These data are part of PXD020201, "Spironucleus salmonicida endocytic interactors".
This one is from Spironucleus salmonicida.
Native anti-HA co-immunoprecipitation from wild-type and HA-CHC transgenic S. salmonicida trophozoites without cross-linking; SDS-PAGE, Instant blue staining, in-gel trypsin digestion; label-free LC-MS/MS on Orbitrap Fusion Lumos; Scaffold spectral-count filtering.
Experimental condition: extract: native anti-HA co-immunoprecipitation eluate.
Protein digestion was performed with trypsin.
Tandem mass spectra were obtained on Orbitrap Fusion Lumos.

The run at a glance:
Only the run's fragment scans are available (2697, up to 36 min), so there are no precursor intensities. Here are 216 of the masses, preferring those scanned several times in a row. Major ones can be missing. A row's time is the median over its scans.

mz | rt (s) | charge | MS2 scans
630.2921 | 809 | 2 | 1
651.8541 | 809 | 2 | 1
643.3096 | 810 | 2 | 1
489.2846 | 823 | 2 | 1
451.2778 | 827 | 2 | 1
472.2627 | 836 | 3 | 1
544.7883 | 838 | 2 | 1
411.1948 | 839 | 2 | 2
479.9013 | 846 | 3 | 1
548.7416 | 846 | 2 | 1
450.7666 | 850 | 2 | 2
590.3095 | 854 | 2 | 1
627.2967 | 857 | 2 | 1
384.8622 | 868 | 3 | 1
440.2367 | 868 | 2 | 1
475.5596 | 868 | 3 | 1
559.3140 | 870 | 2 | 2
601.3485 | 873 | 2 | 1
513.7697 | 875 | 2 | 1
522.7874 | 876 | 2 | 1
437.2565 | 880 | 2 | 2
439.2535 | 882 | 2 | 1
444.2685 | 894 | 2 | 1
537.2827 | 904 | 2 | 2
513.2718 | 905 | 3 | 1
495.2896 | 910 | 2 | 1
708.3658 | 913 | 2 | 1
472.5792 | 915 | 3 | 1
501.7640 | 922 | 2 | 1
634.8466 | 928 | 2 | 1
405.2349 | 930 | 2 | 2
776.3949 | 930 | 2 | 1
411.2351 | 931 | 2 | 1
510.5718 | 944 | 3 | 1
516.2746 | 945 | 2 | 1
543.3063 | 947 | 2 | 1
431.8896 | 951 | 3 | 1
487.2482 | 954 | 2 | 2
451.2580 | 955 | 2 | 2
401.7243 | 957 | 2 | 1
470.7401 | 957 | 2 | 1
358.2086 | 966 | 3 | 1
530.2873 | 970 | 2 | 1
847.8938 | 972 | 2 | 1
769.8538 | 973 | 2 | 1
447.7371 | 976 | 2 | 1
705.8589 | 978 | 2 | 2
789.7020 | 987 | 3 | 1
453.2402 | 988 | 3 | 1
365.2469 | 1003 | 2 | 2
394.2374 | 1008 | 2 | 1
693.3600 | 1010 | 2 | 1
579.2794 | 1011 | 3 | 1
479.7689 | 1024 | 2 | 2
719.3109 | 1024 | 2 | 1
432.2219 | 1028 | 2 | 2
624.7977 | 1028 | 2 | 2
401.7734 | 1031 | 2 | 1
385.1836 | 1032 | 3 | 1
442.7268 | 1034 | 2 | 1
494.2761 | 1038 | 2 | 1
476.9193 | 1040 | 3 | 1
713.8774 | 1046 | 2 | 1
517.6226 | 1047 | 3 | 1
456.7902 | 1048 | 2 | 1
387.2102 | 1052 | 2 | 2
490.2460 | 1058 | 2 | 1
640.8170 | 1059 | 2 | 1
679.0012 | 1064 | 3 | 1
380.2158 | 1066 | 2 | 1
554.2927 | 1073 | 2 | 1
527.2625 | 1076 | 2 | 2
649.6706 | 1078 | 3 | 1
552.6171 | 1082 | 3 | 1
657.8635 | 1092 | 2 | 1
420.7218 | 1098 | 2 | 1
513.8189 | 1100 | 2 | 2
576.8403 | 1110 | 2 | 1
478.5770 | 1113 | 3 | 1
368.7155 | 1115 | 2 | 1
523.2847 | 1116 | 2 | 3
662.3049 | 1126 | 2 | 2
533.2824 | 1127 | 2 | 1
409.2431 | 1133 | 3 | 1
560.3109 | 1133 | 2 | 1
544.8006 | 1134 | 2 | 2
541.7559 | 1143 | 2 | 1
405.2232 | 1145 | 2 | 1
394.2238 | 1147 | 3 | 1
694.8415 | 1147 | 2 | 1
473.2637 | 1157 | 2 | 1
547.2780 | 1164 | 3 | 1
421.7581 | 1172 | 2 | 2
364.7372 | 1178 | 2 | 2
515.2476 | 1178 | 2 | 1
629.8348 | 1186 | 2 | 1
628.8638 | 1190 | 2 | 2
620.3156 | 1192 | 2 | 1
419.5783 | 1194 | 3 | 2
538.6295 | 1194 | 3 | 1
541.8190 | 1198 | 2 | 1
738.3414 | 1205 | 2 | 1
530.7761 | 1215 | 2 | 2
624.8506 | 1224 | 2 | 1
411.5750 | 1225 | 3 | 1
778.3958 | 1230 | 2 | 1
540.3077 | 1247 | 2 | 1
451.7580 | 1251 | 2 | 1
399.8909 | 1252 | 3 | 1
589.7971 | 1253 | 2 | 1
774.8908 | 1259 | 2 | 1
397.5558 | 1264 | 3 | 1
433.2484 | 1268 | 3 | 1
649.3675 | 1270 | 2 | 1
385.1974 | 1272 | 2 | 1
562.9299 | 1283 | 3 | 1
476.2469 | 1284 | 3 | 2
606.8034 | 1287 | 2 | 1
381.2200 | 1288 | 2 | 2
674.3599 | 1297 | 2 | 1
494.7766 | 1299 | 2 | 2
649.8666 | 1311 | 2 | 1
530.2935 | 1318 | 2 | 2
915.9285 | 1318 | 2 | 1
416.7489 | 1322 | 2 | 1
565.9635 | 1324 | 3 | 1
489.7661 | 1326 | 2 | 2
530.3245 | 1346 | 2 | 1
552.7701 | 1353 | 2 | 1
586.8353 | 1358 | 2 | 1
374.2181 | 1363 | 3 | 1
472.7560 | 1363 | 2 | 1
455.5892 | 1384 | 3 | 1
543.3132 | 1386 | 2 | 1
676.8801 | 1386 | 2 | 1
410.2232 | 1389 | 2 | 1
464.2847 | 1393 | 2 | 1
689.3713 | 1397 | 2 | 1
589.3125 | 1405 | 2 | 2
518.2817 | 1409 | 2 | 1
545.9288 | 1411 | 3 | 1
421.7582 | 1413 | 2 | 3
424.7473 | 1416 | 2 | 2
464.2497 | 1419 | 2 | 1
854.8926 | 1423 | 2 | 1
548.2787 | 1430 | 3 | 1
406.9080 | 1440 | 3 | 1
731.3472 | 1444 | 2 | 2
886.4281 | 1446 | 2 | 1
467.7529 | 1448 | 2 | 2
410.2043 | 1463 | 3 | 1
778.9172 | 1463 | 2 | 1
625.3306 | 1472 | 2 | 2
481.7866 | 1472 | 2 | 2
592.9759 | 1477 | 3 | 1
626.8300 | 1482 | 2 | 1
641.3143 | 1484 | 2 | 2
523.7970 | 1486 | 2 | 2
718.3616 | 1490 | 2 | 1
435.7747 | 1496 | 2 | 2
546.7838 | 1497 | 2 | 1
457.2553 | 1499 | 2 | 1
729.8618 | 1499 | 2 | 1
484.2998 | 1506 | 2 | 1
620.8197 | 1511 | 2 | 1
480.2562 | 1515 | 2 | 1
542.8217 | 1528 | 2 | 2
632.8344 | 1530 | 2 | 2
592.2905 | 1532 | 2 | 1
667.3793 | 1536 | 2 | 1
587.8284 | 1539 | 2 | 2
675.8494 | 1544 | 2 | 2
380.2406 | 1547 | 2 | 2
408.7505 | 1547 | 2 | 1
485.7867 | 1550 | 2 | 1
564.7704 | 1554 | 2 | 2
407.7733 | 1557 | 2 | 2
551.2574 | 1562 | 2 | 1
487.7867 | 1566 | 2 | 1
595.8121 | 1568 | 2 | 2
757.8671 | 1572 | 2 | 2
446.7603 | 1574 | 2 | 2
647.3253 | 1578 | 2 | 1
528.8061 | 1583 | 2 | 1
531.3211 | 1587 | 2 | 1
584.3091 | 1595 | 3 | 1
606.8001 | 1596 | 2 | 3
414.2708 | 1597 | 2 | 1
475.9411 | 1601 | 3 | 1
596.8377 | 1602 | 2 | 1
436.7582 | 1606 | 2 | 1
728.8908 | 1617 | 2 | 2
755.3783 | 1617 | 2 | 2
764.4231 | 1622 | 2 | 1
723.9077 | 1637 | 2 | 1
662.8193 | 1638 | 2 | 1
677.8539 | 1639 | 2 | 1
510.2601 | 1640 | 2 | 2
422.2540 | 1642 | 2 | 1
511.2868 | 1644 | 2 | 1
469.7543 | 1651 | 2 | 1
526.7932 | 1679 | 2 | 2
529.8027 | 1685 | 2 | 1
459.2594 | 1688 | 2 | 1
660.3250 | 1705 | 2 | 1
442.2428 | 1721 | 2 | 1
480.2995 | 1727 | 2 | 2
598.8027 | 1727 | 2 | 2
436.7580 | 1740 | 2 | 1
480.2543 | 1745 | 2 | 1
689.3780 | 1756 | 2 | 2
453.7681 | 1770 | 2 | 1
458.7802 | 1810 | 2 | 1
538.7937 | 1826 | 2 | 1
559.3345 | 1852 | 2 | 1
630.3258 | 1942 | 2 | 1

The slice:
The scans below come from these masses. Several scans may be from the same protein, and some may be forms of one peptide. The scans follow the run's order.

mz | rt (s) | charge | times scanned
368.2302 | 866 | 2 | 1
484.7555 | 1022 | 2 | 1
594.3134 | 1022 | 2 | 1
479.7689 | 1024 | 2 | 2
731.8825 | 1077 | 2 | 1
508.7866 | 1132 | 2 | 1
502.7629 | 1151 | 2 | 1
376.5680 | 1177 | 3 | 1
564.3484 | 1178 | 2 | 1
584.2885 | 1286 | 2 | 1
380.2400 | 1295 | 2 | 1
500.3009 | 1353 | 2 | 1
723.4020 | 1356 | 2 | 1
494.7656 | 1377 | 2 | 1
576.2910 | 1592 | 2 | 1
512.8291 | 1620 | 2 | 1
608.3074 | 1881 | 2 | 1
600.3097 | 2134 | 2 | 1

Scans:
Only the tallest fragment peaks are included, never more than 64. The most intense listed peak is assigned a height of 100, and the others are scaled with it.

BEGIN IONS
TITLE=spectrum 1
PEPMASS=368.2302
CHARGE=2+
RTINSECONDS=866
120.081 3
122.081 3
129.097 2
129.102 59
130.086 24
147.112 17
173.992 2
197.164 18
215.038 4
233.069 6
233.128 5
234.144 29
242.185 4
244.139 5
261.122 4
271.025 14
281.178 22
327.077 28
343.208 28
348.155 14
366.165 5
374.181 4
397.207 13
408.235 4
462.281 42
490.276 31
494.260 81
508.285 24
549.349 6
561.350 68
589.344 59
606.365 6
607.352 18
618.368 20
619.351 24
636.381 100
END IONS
Best hit: not identified

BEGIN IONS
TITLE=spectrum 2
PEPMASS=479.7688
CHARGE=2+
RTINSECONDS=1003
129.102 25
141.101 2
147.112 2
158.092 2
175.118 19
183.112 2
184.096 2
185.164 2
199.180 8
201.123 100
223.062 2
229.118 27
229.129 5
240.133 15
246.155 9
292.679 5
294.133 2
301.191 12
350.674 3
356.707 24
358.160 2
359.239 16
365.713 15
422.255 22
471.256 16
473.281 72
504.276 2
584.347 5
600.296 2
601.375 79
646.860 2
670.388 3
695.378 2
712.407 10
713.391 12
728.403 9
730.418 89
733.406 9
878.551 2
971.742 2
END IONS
Best hit: DLEKNLAR (prob. 99%)
Fragment annotation: y1-17 158.092; y1 175.118; a2 201.123; b2 229.118; y2-17 229.129; y2 246.155; y5-17^2+ 292.679; y5^2+ 301.191; y6-18^2+ 356.707; b3 358.160; y3 359.239; y6^2+ 365.713; y7^2+ 422.255; precursor-17^2+ 471.256; y4 473.281; y5-17 584.347; b5 600.296; y5 601.375; y6-18 712.407; y6 730.418

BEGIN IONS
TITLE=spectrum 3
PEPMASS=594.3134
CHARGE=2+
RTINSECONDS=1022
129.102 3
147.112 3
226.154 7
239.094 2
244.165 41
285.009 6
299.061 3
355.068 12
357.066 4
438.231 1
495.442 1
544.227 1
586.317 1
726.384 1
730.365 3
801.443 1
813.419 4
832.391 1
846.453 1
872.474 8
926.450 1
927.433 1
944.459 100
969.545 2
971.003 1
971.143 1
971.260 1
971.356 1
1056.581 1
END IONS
Best hit: MSNQLRVDPK (prob. 99%)
Fragment annotation: y1-18 129.102; y1 147.112; y2-18 226.154; y2 244.165; b6 730.365; b8-18 926.450; b8-17 927.433; b8 944.459; y8 969.545; y9 1056.581

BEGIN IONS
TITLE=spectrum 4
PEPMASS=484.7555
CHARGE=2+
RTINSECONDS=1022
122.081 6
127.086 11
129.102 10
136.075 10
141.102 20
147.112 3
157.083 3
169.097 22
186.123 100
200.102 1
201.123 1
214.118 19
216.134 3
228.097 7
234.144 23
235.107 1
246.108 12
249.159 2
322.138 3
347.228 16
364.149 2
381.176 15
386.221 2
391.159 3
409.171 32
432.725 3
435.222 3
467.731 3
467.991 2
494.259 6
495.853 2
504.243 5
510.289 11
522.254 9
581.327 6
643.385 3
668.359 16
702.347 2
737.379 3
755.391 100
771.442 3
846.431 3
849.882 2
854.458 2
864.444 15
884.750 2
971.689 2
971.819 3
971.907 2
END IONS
Best hit: NVSSAYISK (prob. 99%)
Fragment annotation: y1-18 129.102; imm. Y 136.075; y1 147.112; a2 186.123; int IS 201.123; b2 214.118; y2-18 216.134; int SSA-18 228.097; y2 234.144; int AY 235.107; int SSA 246.108; int SAY 322.138; y3 347.228; int SSAY 409.171; int SAYI 435.222; y4 510.289; y5 581.327; y6 668.359; y7-18 737.379; y7 755.391; y8 854.458

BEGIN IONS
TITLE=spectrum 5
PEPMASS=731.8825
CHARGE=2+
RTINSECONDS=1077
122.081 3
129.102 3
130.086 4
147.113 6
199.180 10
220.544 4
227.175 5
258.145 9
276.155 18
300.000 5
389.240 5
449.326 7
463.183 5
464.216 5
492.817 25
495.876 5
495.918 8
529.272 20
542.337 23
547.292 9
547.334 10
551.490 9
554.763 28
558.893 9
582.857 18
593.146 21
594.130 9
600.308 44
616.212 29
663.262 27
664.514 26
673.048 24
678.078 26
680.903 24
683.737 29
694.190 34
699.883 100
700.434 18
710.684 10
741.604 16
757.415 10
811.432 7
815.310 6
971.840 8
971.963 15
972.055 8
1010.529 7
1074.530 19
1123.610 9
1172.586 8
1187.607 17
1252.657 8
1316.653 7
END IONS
Best hit: ILM(ox)ETRDQAIEK (prob. 30%); QFLTQINDNLEK (prob. 30%); another sequence or form (prob. 40%)
Fragment annotation (best match): y1-18 129.102; y1-17 130.086; y1 147.113; a2 199.180; b2 227.175; y2-18 258.145; y2 276.155; y3 389.240; precursor-64^2+ 699.883; b7-64 811.432; b9-64 1010.529; b9 1074.530; b10-64 1123.610; y10-64 1172.586; b10 1187.607; b11-64 1252.657; b11 1316.653

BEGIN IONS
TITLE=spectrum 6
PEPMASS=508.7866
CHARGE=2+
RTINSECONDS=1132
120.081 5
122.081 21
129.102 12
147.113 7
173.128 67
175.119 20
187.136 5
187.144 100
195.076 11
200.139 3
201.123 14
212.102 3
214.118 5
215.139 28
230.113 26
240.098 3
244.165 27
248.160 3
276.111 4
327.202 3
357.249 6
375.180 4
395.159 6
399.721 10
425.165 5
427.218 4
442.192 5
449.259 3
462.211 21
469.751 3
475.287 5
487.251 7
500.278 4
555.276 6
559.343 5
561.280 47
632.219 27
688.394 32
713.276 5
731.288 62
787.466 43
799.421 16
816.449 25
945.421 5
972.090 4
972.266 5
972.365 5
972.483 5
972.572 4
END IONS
Best hit: SIQETTLPK (prob. 99%)
Fragment annotation: y1-18 129.102; y1 147.113; a2 173.128; b2 201.123; y2 244.165; y3 357.249; y7-18^2+ 399.721; y5 559.343; y7-17 799.421; y7 816.449

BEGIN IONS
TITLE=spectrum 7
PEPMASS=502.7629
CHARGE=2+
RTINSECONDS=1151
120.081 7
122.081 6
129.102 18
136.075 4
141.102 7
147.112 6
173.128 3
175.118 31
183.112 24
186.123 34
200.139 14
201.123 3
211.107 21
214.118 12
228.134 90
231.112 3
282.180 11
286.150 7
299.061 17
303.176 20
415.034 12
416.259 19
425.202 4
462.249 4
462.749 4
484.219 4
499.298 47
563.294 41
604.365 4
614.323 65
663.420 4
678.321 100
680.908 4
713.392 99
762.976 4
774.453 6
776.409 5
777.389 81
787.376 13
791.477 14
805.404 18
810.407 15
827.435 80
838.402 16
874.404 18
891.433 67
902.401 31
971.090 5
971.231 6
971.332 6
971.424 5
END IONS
Best hit: INVDM(ox)IQR (prob. 99%)
Fragment annotation: y1 175.118; int NV-28 186.123; a2 200.139; b2-17 211.107; int NV 214.118; b2 228.134; y2-17 286.150; y2 303.176; y3 416.259; b4-17 425.202; y4-64 499.298; y4 563.294; y5-64 614.323; y5 678.321; y6-64 713.392; y6 777.389; y7-64 827.435; y7-17 874.404; y7 891.433

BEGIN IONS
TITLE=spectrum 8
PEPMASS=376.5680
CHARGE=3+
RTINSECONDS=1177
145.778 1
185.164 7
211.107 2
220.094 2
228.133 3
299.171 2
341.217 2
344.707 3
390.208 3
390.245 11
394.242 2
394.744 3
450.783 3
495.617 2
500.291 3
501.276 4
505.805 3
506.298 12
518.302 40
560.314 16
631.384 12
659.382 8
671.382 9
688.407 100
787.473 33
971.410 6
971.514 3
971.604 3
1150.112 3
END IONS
Best hit: VQLVGIQSRK (prob. 99%)
Fragment annotation: b2-17 211.107; b2 228.133; int GIQ 299.171; b3 341.217; y6^2+ 344.707; y3 390.245; y7^2+ 394.242; y8^2+ 450.783; y4-18 500.291; y4-17 501.276; y9-18^2+ 505.805; y9-17^2+ 506.298; y4 518.302; y5 631.384; y6-17 671.382; y6 688.407; y7 787.473

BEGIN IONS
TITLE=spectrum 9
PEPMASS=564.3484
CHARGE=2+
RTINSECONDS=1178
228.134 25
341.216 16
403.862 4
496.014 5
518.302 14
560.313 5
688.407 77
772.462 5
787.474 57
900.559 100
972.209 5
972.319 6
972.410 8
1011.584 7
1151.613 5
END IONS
Same neutral mass as scan 8, at another charge and at about the same time. The peaks in common include scan 8's b2, b3, y4, y6 and y7.
Best hit: VQLVGIQSRK (prob. 90%)
Fragment annotation: b2 228.134; b3 341.216; y4 518.302; y6 688.407; y7 787.474; y8 900.559; y9-17 1011.584

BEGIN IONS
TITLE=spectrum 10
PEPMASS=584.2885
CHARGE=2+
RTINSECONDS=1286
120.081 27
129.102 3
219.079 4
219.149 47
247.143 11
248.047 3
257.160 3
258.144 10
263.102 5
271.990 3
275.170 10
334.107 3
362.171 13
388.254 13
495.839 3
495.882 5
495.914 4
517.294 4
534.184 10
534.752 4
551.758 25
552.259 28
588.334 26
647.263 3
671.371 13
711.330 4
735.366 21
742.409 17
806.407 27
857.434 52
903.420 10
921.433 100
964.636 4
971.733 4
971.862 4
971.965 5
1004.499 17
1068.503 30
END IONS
Best hit: VFDAM(ox)AELQK (prob. 99%)
Fragment annotation: imm. F 120.081; y1-18 129.102; int AM(ox) 219.079; a2 219.149; b2 247.143; y2-18 257.160; y2-17 258.144; int FD 263.102; y2 275.170; int DAM(ox) 334.107; b3 362.171; y3 388.254; y4 517.294; y9^2+ 534.752; y5 588.334; y6-64 671.371; y6 735.366; y7-64 742.409; y7 806.407; y8-64 857.434; y8-18 903.420; y8 921.433; y9-64 1004.499; y9 1068.503

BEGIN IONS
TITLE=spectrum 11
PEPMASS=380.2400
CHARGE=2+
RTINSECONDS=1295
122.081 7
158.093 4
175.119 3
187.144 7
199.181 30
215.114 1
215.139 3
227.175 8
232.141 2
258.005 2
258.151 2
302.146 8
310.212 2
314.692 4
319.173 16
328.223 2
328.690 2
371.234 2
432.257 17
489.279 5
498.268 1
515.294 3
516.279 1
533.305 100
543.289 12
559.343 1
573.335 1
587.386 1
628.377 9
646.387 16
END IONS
Best hit: LLTISGR (prob. 99%)
Fragment annotation: y1-17 158.093; y1 175.119; int LT-28 187.144; a2 199.181; y2-17 215.114; int LT 215.139; b2 227.175; y2 232.141; y5-18^2+ 258.151; y3-17 302.146; b3-18 310.212; y6-18^2+ 314.692; y3 319.173; b3 328.223; precursor-18^2+ 371.234; y4 432.257; y5-18 515.294; y5-17 516.279; y5 533.305; y6-18 628.377; y6 646.387

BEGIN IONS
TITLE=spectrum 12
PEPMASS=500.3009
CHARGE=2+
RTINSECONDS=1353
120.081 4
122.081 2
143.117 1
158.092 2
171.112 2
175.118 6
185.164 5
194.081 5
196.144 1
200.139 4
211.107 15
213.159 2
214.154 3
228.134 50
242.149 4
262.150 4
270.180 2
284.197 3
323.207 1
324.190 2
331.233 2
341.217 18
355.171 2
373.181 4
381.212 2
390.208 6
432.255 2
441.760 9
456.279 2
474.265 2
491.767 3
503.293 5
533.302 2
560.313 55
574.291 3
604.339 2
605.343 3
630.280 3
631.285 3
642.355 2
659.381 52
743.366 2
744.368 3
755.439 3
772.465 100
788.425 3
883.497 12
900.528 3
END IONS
Relative to scan 8, the neutral mass is about 128.09 Da lighter. Shared peaks include scan 8's b2 and b3. Moved by the same mass: scan 8's y3 to 262.150 (y2 here), y4 to 390.208 (y3 here), y5 to 503.293 (y4 here), y6 to 560.313 (y5 here), y7 to 659.381 (y6 here).
Best hit: VQLVGIQSR (prob. 99%)
Fragment annotation: int GI-28 143.117; y1-17 158.092; int GI 171.112; y1 175.118; int LV-28 185.164; a2 200.139; b2-17 211.107; int LV 213.159; int QL-28 214.154; b2 228.134; int QL 242.149; y2 262.150; int LVG 270.180; b3-18 323.207; b3-17 324.190; b3 341.217; y3-17 373.181; y3 390.208; y8-18^2+ 441.760; y4 503.293; y5 560.313; y6-17 642.355; y6 659.381; y7-17 755.439; y7 772.465; y8-17 883.497; y8 900.528

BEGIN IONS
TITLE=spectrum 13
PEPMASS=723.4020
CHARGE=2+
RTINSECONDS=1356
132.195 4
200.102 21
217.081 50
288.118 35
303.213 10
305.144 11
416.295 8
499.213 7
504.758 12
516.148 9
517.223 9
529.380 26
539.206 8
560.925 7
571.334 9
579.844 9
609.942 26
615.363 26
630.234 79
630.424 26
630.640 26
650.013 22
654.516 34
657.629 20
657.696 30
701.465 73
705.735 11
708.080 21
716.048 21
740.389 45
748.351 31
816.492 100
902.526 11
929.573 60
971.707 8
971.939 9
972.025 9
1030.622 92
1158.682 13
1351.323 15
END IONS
Best hit: TDAQTLDATLIRK (prob. 99%)
Fragment annotation: int AQ 200.102; b2 217.081; b3 288.118; y2 303.213; y3 416.295; b5-18 499.213; b5 517.223; y4 529.380; y10-17^2+ 571.334; y10^2+ 579.844; y11^2+ 615.363; y5 630.424; y6 701.465; y7 816.492; y8 929.573; y9 1030.622; y10 1158.682

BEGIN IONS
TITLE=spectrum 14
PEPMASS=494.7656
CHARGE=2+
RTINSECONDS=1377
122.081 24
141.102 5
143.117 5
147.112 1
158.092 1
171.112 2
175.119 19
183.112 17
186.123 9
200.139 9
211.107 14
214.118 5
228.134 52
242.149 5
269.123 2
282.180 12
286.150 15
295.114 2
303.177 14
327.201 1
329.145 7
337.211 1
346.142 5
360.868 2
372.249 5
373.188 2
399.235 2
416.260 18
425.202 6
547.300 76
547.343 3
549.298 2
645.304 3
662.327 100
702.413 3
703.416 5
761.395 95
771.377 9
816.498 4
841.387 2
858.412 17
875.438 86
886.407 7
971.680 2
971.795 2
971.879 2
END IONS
Compared with scan 7, this peptide measures about 15.99 Da lighter. The peaks in common include scan 7's b2, y1, y2 and y3. Moved by the same mass: that scan's y4 to 547.300, y5 to 662.327, y6 to 761.395, y7 to 875.438.
Best hit: INVDMIQR (prob. 99%)
Fragment annotation: y1-17 158.092; y1 175.119; int NV-28 186.123; a2 200.139; b2-17 211.107; int NV 214.118; b2 228.134; int IQ 242.149; y2-17 286.150; y2 303.177; b3 327.201; int NVD 329.145; int VDM 346.142; int MIQ 373.188; y3-17 399.235; y3 416.260; b4-17 425.202; y4 547.300; y5-17 645.304; y5 662.327; y6 761.395; y7-17 858.412; y7 875.438

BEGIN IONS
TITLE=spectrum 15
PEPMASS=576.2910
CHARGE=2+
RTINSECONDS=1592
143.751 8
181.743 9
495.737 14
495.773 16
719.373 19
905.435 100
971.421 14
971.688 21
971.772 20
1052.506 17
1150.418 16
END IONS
Compared with scan 10, this peptide measures about 15.99 Da lighter. Shifted by that mass: that scan's y6 to 719.373, y8 to 905.435, y9 to 1052.506.
Best hit: VFDAMAELQK (prob. 90%)
Fragment annotation: y6 719.373; y8 905.435; y9 1052.506

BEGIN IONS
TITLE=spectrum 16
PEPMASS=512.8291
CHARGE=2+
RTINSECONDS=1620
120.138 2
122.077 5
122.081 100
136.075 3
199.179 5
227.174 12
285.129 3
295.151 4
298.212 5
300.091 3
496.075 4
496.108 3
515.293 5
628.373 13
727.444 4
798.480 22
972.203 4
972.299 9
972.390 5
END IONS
Best hit: LIAVLAPATR (prob. 90%)
Fragment annotation: a2 199.179; b2 227.174; b3 298.212; y5 515.293; y6 628.373; y7 727.444; y8 798.480

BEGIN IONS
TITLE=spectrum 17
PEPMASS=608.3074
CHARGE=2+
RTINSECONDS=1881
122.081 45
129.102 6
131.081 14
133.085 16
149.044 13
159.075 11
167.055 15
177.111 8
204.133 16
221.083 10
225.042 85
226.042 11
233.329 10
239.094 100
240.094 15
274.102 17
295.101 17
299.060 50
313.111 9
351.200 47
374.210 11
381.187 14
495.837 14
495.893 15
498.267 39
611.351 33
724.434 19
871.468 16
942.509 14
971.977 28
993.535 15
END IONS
Best hit: SADAM(ox)LLFFGK (prob. 99%)
Fragment annotation: y1-18 129.102; a2 131.081; b2 159.075; y2 204.133; b3 274.102; y3 351.200; int M(ox)LL 374.210; y4 498.267; y5 611.351; y6 724.434; y7 871.468; y8 942.509; y9-64 993.535

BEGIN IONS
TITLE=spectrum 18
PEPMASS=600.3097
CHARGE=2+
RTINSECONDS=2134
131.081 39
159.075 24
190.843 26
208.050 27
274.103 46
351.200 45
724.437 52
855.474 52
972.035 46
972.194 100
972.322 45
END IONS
Against scan 17, this peptide measures about 16.00 Da lighter. Shared peaks include that scan's b2, b3, y3 and y6. Shifted by that mass: that scan's y7 to 855.474.
Best hit: SADAMLLFFGK (prob. 99%)
Fragment annotation: a2 131.081; b2 159.075; b3 274.103; y3 351.200; y6 724.437; y7 855.474

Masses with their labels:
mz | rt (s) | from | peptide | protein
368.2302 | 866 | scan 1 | not assigned | -
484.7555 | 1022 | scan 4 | NVSSAYISK | Uncharacterized protein (A0A9P8RUP8)
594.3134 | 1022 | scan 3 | MSNQLRVDPK | Uncharacterized protein (A0A9P8RUP8)
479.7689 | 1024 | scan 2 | DLEKNLAR | Uncharacterized protein (A0A9P8RUP8)
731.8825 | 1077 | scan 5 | ILM(ox)ETRDQAIEK (only a guess) | Clathrin heavy chain (V6LQ88), if the peptide is right
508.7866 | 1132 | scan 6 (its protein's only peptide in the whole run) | SIQETTLPK | RNA binding protein (V6LJ84) (rests on one peptide)
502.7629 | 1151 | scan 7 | INVDM(ox)IQR | Uncharacterized protein (A0A9P8RUP8)
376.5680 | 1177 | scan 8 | VQLVGIQSRK | Uncharacterized protein (A0A9P8RUP8)
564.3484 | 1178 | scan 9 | VQLVGIQSRK | Uncharacterized protein (A0A9P8RUP8)
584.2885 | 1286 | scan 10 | VFDAM(ox)AELQK | Uncharacterized protein (A0A9P8RUP8)
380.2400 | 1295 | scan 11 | LLTISGR | Uncharacterized protein (A0A9P8RUP8)
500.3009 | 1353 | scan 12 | VQLVGIQSR | Uncharacterized protein (A0A9P8RUP8)
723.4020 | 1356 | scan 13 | TDAQTLDATLIRK | Uncharacterized protein (A0A9P8RUP8)
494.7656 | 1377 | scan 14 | INVDMIQR | Uncharacterized protein (A0A9P8RUP8)
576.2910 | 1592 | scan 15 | VFDAMAELQK | Uncharacterized protein (A0A9P8RUP8)
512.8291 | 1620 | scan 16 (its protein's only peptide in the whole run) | LIAVLAPATR | FeFe-hydrogenase 1 (K7R8M5) (rests on one peptide)
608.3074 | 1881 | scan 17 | SADAM(ox)LLFFGK | Uncharacterized protein (A0A9P8RUP8)
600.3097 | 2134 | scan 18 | SADAMLLFFGK | Uncharacterized protein (A0A9P8RUP8)

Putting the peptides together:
- Scans 2, 3, 4, 7, 8, 9, 10, 11, 12, 13, 14, 15, 17 and 18: 10 peptides of Uncharacterized protein (SS50377_27914, A0A9P8RUP8). These scans cover residues 600-612, 635-642, 680-687, 721-727, 826-835, 863-871, 913-923, 936-945 and 1139-1148 of its 1148 residues.